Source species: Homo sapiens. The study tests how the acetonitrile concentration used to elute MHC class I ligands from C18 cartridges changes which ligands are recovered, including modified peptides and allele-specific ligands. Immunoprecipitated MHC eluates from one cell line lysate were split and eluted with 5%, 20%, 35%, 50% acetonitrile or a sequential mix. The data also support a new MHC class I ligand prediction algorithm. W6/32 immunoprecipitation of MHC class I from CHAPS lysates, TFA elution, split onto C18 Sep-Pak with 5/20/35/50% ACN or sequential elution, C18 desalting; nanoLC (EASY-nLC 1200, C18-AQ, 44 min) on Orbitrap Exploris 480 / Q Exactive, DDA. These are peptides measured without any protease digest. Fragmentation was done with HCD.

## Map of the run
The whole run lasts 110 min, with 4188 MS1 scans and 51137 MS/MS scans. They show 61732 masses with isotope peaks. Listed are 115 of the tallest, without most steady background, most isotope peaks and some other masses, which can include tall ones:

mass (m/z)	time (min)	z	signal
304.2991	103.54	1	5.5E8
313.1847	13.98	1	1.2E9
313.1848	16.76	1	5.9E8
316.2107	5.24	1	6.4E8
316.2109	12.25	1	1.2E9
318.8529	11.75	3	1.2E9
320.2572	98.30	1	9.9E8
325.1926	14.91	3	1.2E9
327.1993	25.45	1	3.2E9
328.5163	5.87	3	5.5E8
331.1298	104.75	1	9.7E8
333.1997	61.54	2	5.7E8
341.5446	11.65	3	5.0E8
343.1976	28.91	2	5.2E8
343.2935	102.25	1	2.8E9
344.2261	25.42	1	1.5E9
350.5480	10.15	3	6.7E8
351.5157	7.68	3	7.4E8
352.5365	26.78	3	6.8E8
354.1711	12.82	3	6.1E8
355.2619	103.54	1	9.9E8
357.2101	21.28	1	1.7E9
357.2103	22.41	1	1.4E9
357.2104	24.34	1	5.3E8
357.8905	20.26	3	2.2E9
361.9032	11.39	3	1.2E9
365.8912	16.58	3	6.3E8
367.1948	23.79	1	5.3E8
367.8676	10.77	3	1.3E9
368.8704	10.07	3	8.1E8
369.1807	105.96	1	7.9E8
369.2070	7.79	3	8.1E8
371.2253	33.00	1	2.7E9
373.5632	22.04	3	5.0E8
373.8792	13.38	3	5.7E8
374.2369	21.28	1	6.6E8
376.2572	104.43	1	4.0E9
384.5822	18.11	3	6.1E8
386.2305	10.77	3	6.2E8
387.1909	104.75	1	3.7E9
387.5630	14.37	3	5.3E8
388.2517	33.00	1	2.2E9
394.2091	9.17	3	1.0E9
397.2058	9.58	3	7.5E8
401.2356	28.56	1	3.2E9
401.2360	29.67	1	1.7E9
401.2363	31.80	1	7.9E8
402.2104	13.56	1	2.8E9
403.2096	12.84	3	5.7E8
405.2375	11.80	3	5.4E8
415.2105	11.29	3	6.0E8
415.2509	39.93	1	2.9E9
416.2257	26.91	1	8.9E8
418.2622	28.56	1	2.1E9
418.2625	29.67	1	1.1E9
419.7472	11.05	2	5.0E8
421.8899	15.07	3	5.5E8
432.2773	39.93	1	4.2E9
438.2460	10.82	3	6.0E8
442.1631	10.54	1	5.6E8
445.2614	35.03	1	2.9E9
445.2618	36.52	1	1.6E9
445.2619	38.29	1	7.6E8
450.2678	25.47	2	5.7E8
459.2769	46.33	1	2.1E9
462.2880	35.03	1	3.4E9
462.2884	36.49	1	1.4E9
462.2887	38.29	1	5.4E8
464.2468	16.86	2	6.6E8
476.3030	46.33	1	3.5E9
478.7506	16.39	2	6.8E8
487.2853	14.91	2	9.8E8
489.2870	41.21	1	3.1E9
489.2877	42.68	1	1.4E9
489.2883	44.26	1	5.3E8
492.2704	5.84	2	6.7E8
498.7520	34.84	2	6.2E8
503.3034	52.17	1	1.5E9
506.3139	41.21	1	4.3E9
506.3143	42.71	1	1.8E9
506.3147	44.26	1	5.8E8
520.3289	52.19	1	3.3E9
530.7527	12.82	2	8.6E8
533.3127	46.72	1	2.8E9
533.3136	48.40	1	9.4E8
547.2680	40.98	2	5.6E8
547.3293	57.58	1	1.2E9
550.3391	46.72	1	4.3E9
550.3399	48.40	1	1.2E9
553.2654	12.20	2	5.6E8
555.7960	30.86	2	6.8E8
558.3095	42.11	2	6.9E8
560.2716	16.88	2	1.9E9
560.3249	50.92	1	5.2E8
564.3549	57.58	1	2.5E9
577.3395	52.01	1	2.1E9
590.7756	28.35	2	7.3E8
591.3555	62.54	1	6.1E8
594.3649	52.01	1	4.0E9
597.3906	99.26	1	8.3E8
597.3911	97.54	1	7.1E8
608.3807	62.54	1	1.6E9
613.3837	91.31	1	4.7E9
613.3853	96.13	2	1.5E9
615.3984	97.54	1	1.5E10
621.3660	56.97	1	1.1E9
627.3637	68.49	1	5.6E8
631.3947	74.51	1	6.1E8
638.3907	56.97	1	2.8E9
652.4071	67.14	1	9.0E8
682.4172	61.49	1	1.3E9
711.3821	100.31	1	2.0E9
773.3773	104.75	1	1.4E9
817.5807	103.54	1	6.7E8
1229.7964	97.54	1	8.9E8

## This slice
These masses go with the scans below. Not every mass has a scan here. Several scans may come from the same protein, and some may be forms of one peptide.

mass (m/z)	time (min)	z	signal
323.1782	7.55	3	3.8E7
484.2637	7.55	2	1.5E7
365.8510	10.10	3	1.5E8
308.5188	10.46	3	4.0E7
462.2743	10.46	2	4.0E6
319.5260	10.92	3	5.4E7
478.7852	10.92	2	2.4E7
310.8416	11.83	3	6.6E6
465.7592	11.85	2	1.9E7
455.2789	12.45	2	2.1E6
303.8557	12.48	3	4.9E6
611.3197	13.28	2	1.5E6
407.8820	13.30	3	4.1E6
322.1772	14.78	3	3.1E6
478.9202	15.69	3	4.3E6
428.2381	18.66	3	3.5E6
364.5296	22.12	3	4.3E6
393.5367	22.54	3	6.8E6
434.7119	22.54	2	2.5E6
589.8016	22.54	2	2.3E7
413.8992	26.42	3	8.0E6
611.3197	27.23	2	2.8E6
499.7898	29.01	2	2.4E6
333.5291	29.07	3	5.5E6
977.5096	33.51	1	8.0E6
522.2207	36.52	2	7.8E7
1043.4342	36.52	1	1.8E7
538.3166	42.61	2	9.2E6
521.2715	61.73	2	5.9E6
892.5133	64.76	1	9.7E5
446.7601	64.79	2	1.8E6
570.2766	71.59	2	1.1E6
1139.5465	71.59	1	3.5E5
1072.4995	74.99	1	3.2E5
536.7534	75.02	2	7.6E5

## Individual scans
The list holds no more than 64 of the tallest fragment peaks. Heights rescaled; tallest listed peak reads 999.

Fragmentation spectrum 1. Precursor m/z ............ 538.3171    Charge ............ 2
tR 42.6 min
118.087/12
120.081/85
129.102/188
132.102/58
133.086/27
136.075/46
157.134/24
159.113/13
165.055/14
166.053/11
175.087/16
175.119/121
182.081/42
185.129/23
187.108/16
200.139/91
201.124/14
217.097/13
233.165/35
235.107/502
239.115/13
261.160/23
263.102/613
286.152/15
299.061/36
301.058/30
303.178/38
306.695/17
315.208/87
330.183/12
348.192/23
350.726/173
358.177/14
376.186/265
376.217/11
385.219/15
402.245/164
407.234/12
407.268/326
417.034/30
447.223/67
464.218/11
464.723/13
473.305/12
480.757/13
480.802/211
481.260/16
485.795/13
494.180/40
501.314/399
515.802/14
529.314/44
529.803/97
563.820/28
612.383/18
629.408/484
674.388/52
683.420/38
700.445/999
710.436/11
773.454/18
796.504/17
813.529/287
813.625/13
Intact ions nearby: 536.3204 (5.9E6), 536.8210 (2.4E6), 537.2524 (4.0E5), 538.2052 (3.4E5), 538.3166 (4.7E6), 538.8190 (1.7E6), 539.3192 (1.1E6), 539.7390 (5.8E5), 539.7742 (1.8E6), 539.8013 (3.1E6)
Possible identities:
- DFIAKVVQR, 99%
Ions assigned:
y6 700.445
b2 263.102
a2 235.107
y5 629.408
y4 501.314
y7++ 407.268
y7 813.529
b3 376.186
y8++ 480.802
y6++ 350.726
y3 402.245
y1 175.119
precursor-NH3++ 529.803
internal-AK 200.139
y5++ 315.208
F immonium 120.081
b4 447.223
b6 674.388
precursor-H2O++ 529.314
y2 303.178
y6-NH3 683.420
internal-FI-CO 233.165
internal-IA-CO 157.134
internal-IA 185.129
internal-FI 261.160
a3 348.192
b7 773.454
y5-NH3 612.383
y5-NH3++ 306.695
y7-NH3 796.504
y2-NH3 286.152
y3-NH3 385.219
b3-H2O 358.177

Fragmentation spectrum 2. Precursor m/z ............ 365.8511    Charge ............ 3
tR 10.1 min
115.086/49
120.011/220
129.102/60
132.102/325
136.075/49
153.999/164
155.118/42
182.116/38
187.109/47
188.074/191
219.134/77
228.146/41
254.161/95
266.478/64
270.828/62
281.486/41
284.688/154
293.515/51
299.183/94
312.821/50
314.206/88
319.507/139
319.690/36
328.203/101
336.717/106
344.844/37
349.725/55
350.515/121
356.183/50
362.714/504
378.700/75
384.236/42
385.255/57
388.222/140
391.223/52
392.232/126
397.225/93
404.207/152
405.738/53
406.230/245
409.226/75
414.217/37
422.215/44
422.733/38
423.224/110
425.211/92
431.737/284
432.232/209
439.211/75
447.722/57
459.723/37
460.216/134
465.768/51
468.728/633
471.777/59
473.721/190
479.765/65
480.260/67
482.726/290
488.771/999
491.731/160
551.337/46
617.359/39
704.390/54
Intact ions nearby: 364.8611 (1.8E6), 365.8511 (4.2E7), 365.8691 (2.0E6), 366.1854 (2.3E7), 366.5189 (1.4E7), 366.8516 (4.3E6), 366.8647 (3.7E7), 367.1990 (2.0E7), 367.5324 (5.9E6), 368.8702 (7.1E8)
Possible identities: no confident match

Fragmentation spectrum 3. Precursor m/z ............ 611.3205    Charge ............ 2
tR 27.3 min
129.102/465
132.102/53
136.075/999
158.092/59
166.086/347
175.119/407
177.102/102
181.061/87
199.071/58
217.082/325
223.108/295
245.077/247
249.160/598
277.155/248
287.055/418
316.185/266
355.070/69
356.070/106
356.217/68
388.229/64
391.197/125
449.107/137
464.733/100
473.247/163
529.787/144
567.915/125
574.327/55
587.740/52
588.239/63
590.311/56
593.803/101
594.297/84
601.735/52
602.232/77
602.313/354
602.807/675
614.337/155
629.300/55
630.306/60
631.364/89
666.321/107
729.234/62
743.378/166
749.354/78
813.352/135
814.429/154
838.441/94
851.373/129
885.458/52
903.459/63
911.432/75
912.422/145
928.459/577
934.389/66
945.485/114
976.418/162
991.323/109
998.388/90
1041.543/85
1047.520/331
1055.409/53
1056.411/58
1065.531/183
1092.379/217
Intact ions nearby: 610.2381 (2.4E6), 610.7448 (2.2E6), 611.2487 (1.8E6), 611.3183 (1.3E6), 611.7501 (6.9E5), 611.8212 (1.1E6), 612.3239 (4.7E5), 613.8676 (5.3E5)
Possible identities:
- YLNAESRVNR, 99%
Ions assigned:
Y immonium 136.075
precursor-NH3++ 602.807
a2 249.160
y8-NH3 928.459
y1 175.119
precursor-H2O++ 602.313
b9 1047.520
internal-ES 217.082
y5++ 316.185
b2 277.155
y6-NH3 743.378
y8++ 473.247
y5-NH3 614.337
y9++ 529.787
b3 391.197
y8 945.485
y8-NH3++ 464.733
y5 631.364
y9-NH3 1041.543
y3 388.229
y1-NH3 158.092
internal-ES-H2O 199.071

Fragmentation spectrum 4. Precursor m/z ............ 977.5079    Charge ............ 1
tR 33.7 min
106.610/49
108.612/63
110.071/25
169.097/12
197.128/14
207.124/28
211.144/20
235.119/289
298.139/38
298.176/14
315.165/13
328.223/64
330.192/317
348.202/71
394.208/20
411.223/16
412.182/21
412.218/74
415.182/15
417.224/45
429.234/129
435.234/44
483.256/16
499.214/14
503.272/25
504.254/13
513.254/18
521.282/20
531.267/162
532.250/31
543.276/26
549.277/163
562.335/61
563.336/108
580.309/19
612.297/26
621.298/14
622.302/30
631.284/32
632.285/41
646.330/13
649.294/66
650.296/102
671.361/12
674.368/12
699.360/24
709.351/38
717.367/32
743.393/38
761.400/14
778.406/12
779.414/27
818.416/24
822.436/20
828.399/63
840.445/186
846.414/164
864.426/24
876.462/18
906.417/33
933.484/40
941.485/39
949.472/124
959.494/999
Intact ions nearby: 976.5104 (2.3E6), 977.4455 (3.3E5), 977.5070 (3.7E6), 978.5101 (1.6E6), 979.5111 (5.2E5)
Possible identities:
- HPLSNPAEL, 99%
Ions assigned:
precursor-H2O 959.494
b2 235.119
y8 840.445
b8 846.414
b5 549.277
b5-H2O 531.267
y4 429.234
internal-PLSN 412.218
b3 348.202
b8-H2O 828.399
b4-H2O 417.224
b4 435.234
internal-PAE 298.139
y7 743.393
b7 717.367
b5-NH3 532.250
a2 207.124
y5 543.276
y6-H2O 612.297
H immonium 110.071
a8 818.416
b7-H2O 699.360
internal-NPAE 412.182
a5 521.282
internal-PL 211.144
y8-H2O 822.436
internal-PLSNPA 580.309
y4-H2O 411.223
internal-PLS 298.176
internal-LSN 315.165
b6 646.330
internal-PA 169.097

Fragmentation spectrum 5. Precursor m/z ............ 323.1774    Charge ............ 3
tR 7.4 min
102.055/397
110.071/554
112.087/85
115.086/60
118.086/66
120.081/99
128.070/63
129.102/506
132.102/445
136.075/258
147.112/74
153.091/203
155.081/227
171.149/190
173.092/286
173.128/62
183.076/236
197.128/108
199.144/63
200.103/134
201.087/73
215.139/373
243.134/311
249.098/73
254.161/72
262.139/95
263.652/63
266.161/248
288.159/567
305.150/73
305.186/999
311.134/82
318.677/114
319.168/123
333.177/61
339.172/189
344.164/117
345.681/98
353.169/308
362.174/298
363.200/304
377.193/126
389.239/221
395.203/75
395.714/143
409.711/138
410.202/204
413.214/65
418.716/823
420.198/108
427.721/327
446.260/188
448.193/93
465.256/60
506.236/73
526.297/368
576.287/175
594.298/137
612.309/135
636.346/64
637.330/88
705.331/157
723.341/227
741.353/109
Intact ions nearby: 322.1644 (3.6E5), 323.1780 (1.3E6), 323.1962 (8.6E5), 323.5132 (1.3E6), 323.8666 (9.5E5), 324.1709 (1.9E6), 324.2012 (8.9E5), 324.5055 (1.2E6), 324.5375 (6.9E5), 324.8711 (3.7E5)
Possible identities:
- LEAQHKEL, 98%
Ions assigned:
b7++ 418.716
H immonium 110.071
y1 132.102
E immonium 102.055
a2 215.139
y4 526.297
y7++ 427.721
b2 243.134
y6++ 363.200
y3 389.239
b7-NH3++ 410.202
b7-H2O++ 409.711
internal-HKE-H2O 377.193
y5-NH3++ 319.168
y5-H2O++ 318.677
b6-NH3++ 345.681
y5-NH3 637.330
internal-HKE 395.203
y5-H2O 636.346
y4++ 263.652
internal-AQHK 465.256

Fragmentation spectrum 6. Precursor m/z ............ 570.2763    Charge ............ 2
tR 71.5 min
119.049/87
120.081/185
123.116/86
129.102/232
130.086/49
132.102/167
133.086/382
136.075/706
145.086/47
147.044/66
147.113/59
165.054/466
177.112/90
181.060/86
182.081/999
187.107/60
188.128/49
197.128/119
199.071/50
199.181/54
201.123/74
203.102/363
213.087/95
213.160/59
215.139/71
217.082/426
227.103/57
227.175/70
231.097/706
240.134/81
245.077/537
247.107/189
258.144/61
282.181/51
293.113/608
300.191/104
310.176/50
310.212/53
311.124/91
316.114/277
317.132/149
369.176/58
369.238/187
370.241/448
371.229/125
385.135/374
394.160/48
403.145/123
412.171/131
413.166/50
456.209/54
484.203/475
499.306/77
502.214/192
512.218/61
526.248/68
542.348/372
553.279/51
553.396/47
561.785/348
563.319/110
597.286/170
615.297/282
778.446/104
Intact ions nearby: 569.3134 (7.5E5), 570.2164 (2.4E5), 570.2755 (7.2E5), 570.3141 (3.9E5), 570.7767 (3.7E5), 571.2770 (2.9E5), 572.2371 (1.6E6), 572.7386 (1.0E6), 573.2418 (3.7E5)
Possible identities:
- DEASVLITEY, 99%
Ions assigned:
y1 182.081
Y immonium 136.075
internal-TE 231.097
y2-H2O 293.113
b2 245.077
b5-H2O 484.203
a2 217.082
b4-H2O 385.135
internal-TE-CO 203.102
b6 615.297
b3 316.114
b5 502.214
b6-H2O 597.286
y3 412.171
internal-ASVL 371.229
b4 403.145
internal-IT-H2O 197.128
internal-SVL 300.191
internal-TE-H2O 213.087
y2 311.124
internal-ASV-H2O 240.134
internal-IT 215.139
internal-LI 227.175
internal-ASV 258.144
internal-SV 187.107
internal-VL 213.160
internal-LI-CO 199.181
internal-SVL-H2O 282.181
y3-H2O 394.160

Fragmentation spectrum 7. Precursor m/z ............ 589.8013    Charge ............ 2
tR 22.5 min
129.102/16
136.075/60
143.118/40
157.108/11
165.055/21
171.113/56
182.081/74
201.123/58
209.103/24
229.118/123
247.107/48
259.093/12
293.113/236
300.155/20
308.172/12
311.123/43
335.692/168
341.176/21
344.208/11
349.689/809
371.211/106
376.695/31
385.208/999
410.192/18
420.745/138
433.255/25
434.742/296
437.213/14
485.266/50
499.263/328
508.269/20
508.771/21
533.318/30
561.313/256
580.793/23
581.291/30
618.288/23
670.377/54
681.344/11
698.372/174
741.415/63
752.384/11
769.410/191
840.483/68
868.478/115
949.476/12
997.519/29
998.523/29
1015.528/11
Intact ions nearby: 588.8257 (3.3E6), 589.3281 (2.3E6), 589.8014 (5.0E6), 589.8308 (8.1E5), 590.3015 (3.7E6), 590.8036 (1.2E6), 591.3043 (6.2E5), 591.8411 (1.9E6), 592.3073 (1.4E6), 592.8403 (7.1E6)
Possible identities:
- RLYQHAVEY, 99%
Ions assigned:
b6++ 385.208
b5++ 349.689
b8++ 499.263
b7++ 434.742
b4 561.313
y2-H2O 293.113
b6 769.410
b5 698.372
internal-VE 229.118
b7 868.478
y1 182.081
a7 840.483
a6 741.415
Y immonium 136.075
internal-VE-CO 201.123
internal-AV 171.113
a5 670.377
y2 311.123
internal-AV-CO 143.118
b6-NH3++ 376.695
a4 533.318
precursor-NH3++ 581.291
b8 13C 998.523
b8 997.519
b3 433.255
internal-HA 209.103
precursor-H2O++ 580.793
y5 618.288
b5-NH3++ 341.176
internal-AVE 300.155
y3 410.192
internal-HAVE 437.213
internal-HAV 308.172
b6-NH3 752.384
b5-NH3 681.344

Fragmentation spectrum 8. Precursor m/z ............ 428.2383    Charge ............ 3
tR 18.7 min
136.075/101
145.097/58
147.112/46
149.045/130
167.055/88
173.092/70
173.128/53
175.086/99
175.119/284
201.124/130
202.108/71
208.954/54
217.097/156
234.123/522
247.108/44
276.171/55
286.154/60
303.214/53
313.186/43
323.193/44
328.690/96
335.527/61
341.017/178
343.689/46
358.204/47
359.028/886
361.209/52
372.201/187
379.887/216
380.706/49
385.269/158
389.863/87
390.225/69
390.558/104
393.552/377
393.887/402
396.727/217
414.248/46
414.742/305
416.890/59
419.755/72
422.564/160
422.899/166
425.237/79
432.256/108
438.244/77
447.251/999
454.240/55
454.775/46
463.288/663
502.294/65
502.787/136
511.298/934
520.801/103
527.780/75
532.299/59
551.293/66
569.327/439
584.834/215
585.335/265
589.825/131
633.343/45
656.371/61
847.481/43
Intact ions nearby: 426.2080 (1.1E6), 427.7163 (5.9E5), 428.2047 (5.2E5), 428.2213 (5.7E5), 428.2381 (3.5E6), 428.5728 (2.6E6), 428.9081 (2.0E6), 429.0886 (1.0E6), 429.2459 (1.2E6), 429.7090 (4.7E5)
Possible identities:
- NFKTAATFARR, 99%
Ions assigned:
y8++ 447.251
y9++ 511.298
a2 234.123
y1 175.119
y10++ 13C 585.335
y7++ 396.727
y10++ 584.834
b3-H2O 372.201
precursor-NH3+++ 13C 422.899
precursor-NH3+++ 422.564
y9-NH3++ 502.787
y8-H2O++ 438.244
y10+++ 390.225
y9-H2O++ 502.294
y4-NH3 532.299
y6++ 361.209

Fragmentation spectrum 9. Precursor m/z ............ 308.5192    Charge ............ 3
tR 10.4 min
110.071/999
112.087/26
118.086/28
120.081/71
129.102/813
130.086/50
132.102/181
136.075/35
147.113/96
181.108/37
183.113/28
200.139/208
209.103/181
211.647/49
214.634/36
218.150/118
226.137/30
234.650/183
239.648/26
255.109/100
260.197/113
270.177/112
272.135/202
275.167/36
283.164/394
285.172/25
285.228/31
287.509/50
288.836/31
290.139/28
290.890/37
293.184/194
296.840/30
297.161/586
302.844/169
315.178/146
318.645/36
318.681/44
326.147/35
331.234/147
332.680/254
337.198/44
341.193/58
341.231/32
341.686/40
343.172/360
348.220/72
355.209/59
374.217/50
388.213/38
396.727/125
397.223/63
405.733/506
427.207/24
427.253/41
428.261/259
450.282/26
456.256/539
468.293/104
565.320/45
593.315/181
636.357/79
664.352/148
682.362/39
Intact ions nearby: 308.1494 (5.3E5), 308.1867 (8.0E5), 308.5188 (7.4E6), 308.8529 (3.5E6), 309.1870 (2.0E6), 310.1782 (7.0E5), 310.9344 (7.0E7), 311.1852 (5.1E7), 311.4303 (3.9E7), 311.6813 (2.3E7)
Possible identities:
- DRALHAKL, 99%
Ions assigned:
H immonium 110.071
b5++ 297.161
b4 456.256
b3 343.172
a4 428.261
b6++ 332.680
internal-AK 200.139
b2 272.135
y4++ 234.650
y1 132.102
b5 593.315
internal-HA 209.103
precursor-NH3+++ 302.844
b6 664.352
y3 331.234
a3 315.178
b7++ 396.727
y2 260.197
y7+++ 270.177
y4 468.293
b2-NH3 255.109
a6 636.357
a5 565.320
internal-HAK 337.198
b7-NH3++ 388.213
internal-HA-CO 181.108
b3-NH3 326.147
internal-RAL 341.231
y4-NH3++ 226.137
y4-H2O 450.282
R-NH3 immonium 112.087

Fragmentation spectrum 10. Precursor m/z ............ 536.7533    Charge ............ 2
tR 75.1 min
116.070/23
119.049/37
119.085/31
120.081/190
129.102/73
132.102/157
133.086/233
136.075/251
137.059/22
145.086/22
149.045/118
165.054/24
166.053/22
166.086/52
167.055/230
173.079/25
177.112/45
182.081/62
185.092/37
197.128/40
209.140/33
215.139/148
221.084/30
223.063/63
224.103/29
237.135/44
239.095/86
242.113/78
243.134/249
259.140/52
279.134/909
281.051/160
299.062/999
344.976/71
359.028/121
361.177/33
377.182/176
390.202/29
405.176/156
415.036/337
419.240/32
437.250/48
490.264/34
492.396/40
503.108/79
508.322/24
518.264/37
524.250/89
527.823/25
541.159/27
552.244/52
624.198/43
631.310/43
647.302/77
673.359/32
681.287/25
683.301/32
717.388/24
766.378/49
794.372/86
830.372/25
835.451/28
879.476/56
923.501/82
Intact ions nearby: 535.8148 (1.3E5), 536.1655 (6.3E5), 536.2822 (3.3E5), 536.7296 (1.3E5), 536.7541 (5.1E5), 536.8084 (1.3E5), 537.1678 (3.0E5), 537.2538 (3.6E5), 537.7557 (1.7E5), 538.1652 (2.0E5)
Possible identities:
- LEFPSGYPY, 99%
Ions assigned:
y2 279.134
Y immonium 136.075
b2 243.134
F immonium 120.081
internal-PSGY 405.176
a2 215.139
b7 794.372
internal-PSG 242.113
y1 182.081
a7 766.378
b6 631.310
y6 683.301
b3 390.202
internal-PSG-H2O 224.103
y7 830.372

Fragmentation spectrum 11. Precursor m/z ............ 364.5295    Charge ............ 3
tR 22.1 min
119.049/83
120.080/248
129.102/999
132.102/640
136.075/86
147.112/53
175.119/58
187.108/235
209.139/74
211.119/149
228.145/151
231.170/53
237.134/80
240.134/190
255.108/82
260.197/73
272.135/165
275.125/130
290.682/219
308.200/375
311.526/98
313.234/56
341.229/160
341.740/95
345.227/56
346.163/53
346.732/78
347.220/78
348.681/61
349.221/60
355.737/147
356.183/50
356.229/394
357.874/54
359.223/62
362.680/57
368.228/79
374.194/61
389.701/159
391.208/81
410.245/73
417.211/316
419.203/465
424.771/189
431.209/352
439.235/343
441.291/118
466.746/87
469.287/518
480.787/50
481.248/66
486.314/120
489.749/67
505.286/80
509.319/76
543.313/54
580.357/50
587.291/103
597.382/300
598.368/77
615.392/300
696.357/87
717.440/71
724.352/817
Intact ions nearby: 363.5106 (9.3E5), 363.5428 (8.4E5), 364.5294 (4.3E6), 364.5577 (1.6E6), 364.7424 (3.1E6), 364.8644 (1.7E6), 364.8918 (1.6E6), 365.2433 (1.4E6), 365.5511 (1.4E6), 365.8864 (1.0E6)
Possible identities:
- DRFPAHHVI, 99%
Ions assigned:
b6 724.352
y1 132.102
b3 419.203
b7++ 431.209
F immonium 120.080
b2 272.135
b5 587.291
a6 696.357
b2-NH3 255.108
a3 391.208
y4 505.286
y3 368.228
internal-HHV 374.194
b6++ 362.680
y2 231.170
internal-AHH 346.163

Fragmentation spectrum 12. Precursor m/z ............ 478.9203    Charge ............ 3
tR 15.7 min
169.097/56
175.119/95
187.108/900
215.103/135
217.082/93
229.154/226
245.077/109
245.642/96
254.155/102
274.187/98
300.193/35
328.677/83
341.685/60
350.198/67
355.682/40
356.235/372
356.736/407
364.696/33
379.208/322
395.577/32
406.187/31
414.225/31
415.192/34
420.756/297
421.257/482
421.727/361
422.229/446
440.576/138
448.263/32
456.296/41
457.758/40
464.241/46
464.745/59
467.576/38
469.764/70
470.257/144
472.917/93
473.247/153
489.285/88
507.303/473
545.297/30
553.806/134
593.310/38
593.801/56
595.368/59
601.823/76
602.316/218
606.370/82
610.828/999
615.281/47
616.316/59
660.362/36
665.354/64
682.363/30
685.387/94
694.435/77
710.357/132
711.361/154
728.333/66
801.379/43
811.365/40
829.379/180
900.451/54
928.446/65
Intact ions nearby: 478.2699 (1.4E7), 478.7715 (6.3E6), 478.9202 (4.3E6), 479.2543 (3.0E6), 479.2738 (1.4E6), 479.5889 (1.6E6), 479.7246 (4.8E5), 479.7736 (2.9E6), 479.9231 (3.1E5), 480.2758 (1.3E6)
Possible identities:
- DVNERNTVKGFR, 99%
Ions assigned:
y10++ 610.828
a2 187.108
y4 507.303
y3 379.208
y10-NH3++ 602.316
b7 829.379
precursor-NH3+++ 473.247
y11+++ 440.576
b2 215.103
y9++ 553.806
y4++ 254.155
y4-NH3++ 245.642
y1 175.119
precursor-H2O+++ 472.917
y8++ 489.285
y5 606.370
y10-H2O++ 601.823
b6 728.333
b8 928.446
a8 900.451
a7 801.379
b7-H2O 811.365
y11++ 660.362
b7++ 415.192
b7-H2O++ 406.187
y9-NH3++ 545.297

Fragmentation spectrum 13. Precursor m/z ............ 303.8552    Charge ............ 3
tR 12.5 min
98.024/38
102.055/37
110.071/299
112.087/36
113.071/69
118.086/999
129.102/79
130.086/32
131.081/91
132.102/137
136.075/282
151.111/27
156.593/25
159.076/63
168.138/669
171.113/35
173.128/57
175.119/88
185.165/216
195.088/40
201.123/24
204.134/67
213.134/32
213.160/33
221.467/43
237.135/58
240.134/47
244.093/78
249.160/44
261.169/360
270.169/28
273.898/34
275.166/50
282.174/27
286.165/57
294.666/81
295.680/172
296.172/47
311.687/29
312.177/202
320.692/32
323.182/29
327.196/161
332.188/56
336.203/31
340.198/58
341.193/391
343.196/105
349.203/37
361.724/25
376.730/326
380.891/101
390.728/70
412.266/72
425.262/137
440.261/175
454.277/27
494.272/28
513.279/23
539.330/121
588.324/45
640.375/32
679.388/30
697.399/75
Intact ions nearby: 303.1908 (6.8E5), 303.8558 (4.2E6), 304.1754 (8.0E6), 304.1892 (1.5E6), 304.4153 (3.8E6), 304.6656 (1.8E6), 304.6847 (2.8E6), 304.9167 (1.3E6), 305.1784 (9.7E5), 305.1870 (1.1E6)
Possible identities:
- VLGTVVHGK, 99%
Ions assigned:
y3 341.193
H immonium 110.071
a2 185.165
y6-NH3++ 312.177
y4 440.261
y5 539.330
y1-H2O 129.102
y7 697.399
y2 204.134
y7-H2O++ 340.198
y7++ 349.203
b2 213.160
y6 640.375
y6++ 320.692
y1-NH3 130.086
internal-VVH 336.203
y7-H2O 679.388
y6-H2O++ 311.687
y3-H2O 323.182
y5++ 270.169

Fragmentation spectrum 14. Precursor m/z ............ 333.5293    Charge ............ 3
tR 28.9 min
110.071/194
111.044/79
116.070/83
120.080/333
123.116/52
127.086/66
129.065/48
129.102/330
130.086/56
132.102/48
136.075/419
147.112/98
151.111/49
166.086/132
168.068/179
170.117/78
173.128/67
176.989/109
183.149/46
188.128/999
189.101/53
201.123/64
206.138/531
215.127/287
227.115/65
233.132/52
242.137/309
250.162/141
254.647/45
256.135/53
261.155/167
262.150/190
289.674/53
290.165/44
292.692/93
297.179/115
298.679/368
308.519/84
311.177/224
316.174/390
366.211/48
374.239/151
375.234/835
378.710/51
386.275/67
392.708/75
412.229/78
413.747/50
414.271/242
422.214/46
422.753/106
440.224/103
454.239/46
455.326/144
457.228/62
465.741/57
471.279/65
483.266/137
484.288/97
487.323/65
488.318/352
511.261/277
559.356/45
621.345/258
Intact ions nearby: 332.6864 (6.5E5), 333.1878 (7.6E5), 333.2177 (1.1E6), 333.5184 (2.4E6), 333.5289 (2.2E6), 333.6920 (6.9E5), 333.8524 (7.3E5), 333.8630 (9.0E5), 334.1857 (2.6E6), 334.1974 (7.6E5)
Possible identities:
- GPREALSRL, 99%
Ions assigned:
y3 375.234
y4 488.318
b5 511.261
a5 483.266
y7++ 422.753
b4 440.224
a4 412.229
a2 127.086
y8++ 471.279
b5++ 256.135
y7-H2O++ 413.747
y1 132.102
internal-PREA 454.239
b4-H2O 422.214
y5 559.356

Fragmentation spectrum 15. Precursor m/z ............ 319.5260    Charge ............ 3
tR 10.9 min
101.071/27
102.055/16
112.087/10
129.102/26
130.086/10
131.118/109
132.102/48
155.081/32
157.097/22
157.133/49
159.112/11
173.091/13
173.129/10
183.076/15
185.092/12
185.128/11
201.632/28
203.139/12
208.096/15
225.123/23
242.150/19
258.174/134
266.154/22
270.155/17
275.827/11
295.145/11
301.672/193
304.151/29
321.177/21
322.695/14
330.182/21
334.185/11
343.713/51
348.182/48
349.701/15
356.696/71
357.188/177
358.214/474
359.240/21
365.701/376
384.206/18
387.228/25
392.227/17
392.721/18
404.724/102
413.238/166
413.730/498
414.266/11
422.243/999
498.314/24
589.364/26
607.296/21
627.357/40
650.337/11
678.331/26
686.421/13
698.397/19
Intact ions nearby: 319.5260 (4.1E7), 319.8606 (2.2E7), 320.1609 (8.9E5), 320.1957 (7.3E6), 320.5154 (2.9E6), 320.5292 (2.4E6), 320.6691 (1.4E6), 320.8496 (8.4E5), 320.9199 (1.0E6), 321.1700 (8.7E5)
Possible identities:
- LQAERRAL, 99%
Ions assigned:
y7++ 422.243
y7-NH3++ 413.730
y6++ 358.214
internal-AER 357.188
b7++ 413.238
y4++ 258.174
b7-NH3++ 404.724
y1 132.102
y5-NH3 627.357
Q immonium 101.071
y4-NH3 498.314
b2-NH3 225.123
y3 359.240
y6-NH3 698.397
b2 242.150
E immonium 102.055
y6-NH3++ 349.701
y5++ 322.695
y2 203.139
y2-H2O 185.128
R-NH3 immonium 112.087

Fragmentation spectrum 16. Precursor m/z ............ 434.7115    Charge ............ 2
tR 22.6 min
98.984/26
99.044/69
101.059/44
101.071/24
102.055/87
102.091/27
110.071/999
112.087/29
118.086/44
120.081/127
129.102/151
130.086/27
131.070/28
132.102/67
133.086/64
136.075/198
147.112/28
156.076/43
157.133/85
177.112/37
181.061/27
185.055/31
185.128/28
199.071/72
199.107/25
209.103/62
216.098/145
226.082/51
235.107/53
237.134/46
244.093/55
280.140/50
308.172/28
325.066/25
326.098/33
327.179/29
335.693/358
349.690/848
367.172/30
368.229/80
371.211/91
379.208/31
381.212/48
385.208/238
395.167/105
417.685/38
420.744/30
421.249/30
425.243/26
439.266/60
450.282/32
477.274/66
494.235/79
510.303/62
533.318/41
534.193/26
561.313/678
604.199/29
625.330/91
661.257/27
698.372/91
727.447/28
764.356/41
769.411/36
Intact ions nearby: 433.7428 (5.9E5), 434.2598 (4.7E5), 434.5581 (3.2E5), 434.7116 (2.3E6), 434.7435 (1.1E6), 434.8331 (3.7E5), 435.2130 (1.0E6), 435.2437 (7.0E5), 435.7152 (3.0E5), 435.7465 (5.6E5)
Possible identities:
- NEDAAHVL, 98%
Ions assigned:
H immonium 110.071
a2 216.098
internal-DAAH 395.167
y6 625.330
E immonium 102.055
y3 368.229
y1 132.102
y5 510.303
y4 439.266
b2 244.093
b2-H2O 226.082
internal-AAH 280.140
internal-AAHV 379.208
internal-AHV 308.172

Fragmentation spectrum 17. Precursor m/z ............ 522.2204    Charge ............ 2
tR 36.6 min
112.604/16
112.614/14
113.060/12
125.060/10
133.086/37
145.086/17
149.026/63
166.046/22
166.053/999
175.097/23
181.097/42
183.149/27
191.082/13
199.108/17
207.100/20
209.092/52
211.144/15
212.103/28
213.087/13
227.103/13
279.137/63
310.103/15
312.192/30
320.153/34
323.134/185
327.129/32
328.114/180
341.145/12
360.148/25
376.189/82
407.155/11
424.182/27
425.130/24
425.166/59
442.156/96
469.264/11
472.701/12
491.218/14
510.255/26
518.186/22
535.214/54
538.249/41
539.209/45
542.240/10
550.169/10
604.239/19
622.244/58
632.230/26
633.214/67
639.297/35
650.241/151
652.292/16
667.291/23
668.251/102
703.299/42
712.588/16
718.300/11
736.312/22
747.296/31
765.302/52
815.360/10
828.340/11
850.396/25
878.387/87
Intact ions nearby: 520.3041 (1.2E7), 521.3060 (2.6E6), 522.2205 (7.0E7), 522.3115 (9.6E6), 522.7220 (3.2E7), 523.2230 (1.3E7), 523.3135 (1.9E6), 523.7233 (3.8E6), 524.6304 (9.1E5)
Possible identities:
- EPNPDDPLM(+15.99), 99%
Ions assigned:
y1 166.053
b3-H2O 323.134
internal-PDD 328.114
b6-H2O 650.241
b6 668.251
internal-NPDD 442.156
b8 878.387
y3 376.189
y2 279.137
internal-PDDP 425.166
b5-H2O 535.214
b7 765.302
b2-H2O 209.092
internal-PNPDD 539.209
y6 703.299
internal-PDDPL 538.249
y6-CH4SO 639.297
internal-NPD 327.129
b7-H2O 747.296
y3-CH4SO 312.192
internal-PN 212.103
internal-PNPD 424.182
internal-PL-CO 183.149
a8 850.396
a2 199.108
internal-PL 211.144
y4 491.218
internal-PD 213.087
b2 227.103
b3 341.145

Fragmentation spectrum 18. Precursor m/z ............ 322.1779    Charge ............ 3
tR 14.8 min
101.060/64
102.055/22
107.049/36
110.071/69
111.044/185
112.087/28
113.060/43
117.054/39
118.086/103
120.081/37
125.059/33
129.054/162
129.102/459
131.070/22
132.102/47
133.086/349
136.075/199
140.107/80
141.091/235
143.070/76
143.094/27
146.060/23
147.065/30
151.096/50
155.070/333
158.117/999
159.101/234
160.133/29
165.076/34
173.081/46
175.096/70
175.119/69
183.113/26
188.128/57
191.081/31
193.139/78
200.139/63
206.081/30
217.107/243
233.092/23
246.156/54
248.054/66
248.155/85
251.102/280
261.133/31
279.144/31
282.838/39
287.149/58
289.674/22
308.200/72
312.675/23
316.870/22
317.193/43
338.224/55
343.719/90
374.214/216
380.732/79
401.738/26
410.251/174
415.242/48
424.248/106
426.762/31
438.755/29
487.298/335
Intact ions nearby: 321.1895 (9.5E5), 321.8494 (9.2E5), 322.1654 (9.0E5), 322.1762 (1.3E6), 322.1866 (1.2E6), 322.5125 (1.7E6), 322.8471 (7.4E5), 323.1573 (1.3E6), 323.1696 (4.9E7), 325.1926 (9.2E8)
Possible identities:
- DYAKLGAAR, 99%
Ions assigned:
y5 487.298
a2 251.102
y3++ 159.101
y4 374.214
Y immonium 136.075
y7++ 343.719
y6++ 308.200
y1 175.119
y2 246.156
y3 317.193
R-NH3 immonium 112.087

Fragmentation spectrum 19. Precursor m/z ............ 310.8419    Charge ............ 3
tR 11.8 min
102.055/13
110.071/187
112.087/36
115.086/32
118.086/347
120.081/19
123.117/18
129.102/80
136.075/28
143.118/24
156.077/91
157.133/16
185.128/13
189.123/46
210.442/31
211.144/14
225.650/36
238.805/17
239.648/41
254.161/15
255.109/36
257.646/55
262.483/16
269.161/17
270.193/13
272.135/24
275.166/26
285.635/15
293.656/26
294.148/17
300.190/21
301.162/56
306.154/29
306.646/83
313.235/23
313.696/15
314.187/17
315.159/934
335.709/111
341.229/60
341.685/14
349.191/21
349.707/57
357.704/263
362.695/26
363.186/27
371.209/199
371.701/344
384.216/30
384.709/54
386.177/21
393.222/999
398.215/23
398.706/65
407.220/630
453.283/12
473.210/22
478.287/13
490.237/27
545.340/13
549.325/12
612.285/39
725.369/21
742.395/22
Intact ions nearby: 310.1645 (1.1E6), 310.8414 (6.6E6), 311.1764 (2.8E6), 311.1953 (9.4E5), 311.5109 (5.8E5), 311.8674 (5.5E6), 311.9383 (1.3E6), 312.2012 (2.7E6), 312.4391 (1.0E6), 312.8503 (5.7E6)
Possible identities:
- DRNSRLAV, 95%
Ions assigned:
b5++ 315.159
b7++ 407.220
y1 118.086
b6++ 371.701
b5-NH3++ 306.646
b7-NH3++ 398.706
internal-RLA 341.229
y2 189.123
b5-NH3 612.285
b2-NH3 255.109
R-NH3 immonium 112.087
b5-H2O++ 306.154
b6-NH3++ 363.186
b6-H2O++ 362.695
b2 272.135
b7-H2O++ 398.215
b6 742.395
b4 473.210
b3 386.177
b6-NH3 725.369
internal-LA-CO 157.133
internal-RL 270.193
internal-LA 185.128
y5 545.340

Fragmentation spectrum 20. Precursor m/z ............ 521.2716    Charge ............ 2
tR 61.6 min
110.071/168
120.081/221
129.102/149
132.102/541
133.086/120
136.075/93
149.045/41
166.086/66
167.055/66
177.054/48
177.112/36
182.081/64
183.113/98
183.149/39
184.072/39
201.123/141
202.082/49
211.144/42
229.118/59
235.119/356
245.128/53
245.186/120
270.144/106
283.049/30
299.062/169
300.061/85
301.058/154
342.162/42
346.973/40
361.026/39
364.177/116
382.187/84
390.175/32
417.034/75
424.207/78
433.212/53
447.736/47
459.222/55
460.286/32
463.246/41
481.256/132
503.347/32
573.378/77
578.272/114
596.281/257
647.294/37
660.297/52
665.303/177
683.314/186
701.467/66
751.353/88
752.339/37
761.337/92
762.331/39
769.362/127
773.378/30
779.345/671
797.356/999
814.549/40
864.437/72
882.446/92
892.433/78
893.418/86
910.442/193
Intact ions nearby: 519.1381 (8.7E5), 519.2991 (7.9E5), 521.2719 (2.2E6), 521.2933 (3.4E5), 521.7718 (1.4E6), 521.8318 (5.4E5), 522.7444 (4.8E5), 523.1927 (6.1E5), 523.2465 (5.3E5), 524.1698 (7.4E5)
Possible identities:
- HPFVDSNLL, 99%
Ions assigned:
b7 797.356
b7-H2O 779.345
y1 132.102
b2 235.119
b5 596.281
F immonium 120.081
b8 910.442
b6 683.314
b6-H2O 665.303
H immonium 110.071
b4 481.256
a7 769.362
y2 245.186
b3-H2O 364.177
b5-H2O 578.272
a8 882.446
b8-NH3 893.418
b3 382.187
b8-H2O 892.433
internal-PFVD 459.222
internal-PF 245.128
internal-PFVDSN 660.297
internal-SN 202.082
b6++ 342.162
b4-H2O 463.246
internal-SN-H2O 184.072
b7-H2O++ 390.175

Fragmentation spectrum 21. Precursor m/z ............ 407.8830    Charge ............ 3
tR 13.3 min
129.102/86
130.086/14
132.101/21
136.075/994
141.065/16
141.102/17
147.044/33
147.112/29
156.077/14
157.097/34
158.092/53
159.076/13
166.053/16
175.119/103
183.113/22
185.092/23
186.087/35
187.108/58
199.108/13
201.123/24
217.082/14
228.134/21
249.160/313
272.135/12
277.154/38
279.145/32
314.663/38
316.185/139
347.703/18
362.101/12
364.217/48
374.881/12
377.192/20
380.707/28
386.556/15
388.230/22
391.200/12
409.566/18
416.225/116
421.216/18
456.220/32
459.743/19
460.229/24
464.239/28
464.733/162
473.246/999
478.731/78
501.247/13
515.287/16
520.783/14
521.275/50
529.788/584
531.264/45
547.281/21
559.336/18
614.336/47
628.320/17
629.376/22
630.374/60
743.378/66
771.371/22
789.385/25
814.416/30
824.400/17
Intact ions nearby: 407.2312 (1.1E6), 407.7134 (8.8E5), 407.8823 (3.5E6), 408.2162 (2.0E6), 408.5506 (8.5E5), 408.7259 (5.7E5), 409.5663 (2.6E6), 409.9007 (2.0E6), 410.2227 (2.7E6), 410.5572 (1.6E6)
Same neutral mass as scan 3, in a different charge state, but 14 min earlier. Recurring here: scan 3's b2, b3, y1, y3, y5++, y8++ and y9++.
Possible identities:
- YLNAESRVNR, 99%
Ions assigned:
y8++ 473.246
Y immonium 136.075
y9++ 529.788
a2 249.160
y8-NH3++ 464.733
y5++ 316.185
y7++ 416.225
y1 175.119
y6-NH3 743.378
y1-NH3 158.092
y9-NH3++ 521.275
y5-NH3 614.336
b2 277.154
internal-NA 186.087
y7-NH3 814.416
y8-H2O++ 464.239
y6++ 380.707
y3 388.230
internal-LN 228.134
internal-ES 217.082
y9-H2O++ 520.783
b3 391.200
y2-NH3 272.135

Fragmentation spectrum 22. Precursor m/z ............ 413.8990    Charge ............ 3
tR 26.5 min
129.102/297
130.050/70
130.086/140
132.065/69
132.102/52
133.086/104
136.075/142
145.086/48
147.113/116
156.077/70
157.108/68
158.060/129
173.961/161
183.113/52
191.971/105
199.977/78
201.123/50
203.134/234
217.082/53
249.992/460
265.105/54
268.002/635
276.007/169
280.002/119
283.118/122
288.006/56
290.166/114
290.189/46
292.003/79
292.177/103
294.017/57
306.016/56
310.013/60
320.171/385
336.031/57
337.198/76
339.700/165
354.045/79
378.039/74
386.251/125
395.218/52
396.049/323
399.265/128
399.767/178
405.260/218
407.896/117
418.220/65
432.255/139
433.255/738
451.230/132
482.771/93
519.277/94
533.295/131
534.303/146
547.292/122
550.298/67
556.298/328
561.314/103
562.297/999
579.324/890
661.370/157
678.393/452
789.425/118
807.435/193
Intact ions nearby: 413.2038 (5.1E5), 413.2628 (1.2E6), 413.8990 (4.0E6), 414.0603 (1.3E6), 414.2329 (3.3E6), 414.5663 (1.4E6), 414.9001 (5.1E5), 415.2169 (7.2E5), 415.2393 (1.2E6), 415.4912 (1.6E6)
Possible identities:
- RYIEVFREK, 99%
Ions assigned:
b4 562.297
y4 579.324
b3 433.255
y5 678.393
b2 320.171
y1-H2O 129.102
a3 405.260
y6 807.435
y5++ 339.700
b5 661.370
a4 534.303
Y immonium 136.075
y1-NH3 130.086
y3 432.255
y8-H2O++ 533.295
b8++ 547.292
y6-H2O 789.425
precursor-H2O+++ 407.896
y1 147.113
y4++ 290.166
y4-H2O 561.314
a2 292.177
b7++ 482.771
y6-H2O++ 395.218

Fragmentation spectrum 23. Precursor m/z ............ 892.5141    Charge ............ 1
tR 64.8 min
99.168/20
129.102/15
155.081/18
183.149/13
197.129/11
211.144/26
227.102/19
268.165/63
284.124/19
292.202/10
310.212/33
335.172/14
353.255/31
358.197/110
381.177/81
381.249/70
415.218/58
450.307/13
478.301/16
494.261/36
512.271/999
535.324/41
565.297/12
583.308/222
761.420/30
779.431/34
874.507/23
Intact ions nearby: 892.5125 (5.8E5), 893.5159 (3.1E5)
Possible identities:
- LPVAPGPEL, 99%
Ions assigned:
y5 512.271
y6 583.308
y3 358.197
internal-PGPE 381.177
b4 381.249
internal-PVA 268.165
y4 415.218
b6 535.324
y5-H2O 494.261
y8 779.431
b3 310.212
a4 353.255
b8 761.420
b2 211.144
precursor-H2O 874.507
internal-PE 227.102
internal-GPE 284.124
internal-PG 155.081
b5 478.301
a5 450.307
a2 183.149
y6-H2O 565.297
internal-PV 197.129

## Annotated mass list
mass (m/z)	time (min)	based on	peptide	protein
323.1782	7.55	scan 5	LEAQHKEL	SEPTIN7
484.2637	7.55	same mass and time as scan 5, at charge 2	LEAQHKEL	SEPTIN7
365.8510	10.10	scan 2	no label	-
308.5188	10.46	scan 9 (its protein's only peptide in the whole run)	DRALHAKL	BCAR1 (rests on one peptide)
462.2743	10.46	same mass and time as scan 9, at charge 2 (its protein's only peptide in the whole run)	DRALHAKL	BCAR1 (rests on one peptide)
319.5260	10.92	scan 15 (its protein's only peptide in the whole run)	LQAERRAL	NICOL1 (rests on one peptide)
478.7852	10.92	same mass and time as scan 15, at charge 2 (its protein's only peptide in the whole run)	LQAERRAL	NICOL1 (rests on one peptide)
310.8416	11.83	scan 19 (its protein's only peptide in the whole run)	DRNSRLAV	ANGPTL4 (rests on one peptide)
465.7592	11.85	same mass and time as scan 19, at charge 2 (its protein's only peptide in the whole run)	DRNSRLAV	ANGPTL4 (rests on one peptide)
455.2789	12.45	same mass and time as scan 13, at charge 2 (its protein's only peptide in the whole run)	VLGTVVHGK	MTCH2 (rests on one peptide)
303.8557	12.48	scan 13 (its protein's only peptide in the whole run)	VLGTVVHGK	MTCH2 (rests on one peptide)
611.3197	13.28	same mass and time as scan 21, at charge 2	YLNAESRVNR	SEPTIN7
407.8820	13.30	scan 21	YLNAESRVNR	SEPTIN7
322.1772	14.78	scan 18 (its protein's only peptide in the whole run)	DYAKLGAAR	UTP20 (rests on one peptide)
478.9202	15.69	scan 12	DVNERNTVKGFR	STAT1
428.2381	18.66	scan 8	NFKTAATFARR	COPA
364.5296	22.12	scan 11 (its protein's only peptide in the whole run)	DRFPAHHVI	PAOX (rests on one peptide)
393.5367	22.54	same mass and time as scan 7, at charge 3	RLYQHAVEY	VPS4A
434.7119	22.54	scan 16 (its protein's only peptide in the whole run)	NEDAAHVL	DSTYK (rests on one peptide)
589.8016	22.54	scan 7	RLYQHAVEY	VPS4A
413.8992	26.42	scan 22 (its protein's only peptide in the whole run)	RYIEVFREK	RBM19 (rests on one peptide)
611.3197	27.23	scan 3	YLNAESRVNR	SEPTIN7
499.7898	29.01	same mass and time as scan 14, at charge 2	GPREALSRL	ZNF500 (or a close relative)
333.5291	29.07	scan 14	GPREALSRL	ZNF500 (or a close relative)
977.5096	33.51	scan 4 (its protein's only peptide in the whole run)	HPLSNPAEL	IDI1 (rests on one peptide)
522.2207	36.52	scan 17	EPNPDDPLM(+15.99)	UBE2T
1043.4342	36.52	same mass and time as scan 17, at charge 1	EPNPDDPLM(+15.99)	UBE2T
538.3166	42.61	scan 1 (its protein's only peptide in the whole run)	DFIAKVVQR	MED1 (rests on one peptide)
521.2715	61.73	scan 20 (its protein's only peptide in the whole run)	HPFVDSNLL	DEPTOR (rests on one peptide)
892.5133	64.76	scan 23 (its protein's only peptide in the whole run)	LPVAPGPEL	ABHD15 (rests on one peptide)
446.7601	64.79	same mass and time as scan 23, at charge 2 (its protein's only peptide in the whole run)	LPVAPGPEL	ABHD15 (rests on one peptide)
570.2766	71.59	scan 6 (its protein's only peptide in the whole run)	DEASVLITEY	KNTC1 (rests on one peptide)
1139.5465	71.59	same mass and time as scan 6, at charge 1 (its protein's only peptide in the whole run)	DEASVLITEY	KNTC1 (rests on one peptide)
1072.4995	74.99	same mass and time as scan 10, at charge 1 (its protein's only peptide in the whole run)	LEFPSGYPY	UBE2C (rests on one peptide)
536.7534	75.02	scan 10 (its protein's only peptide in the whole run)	LEFPSGYPY	UBE2C (rests on one peptide)

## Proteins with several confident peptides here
- Scans 3, 5 and 21: 2 peptides of Septin-7 (SEPTIN7, Q16181). These scans cover residues 141-150 and 390-397 of its 437 residues.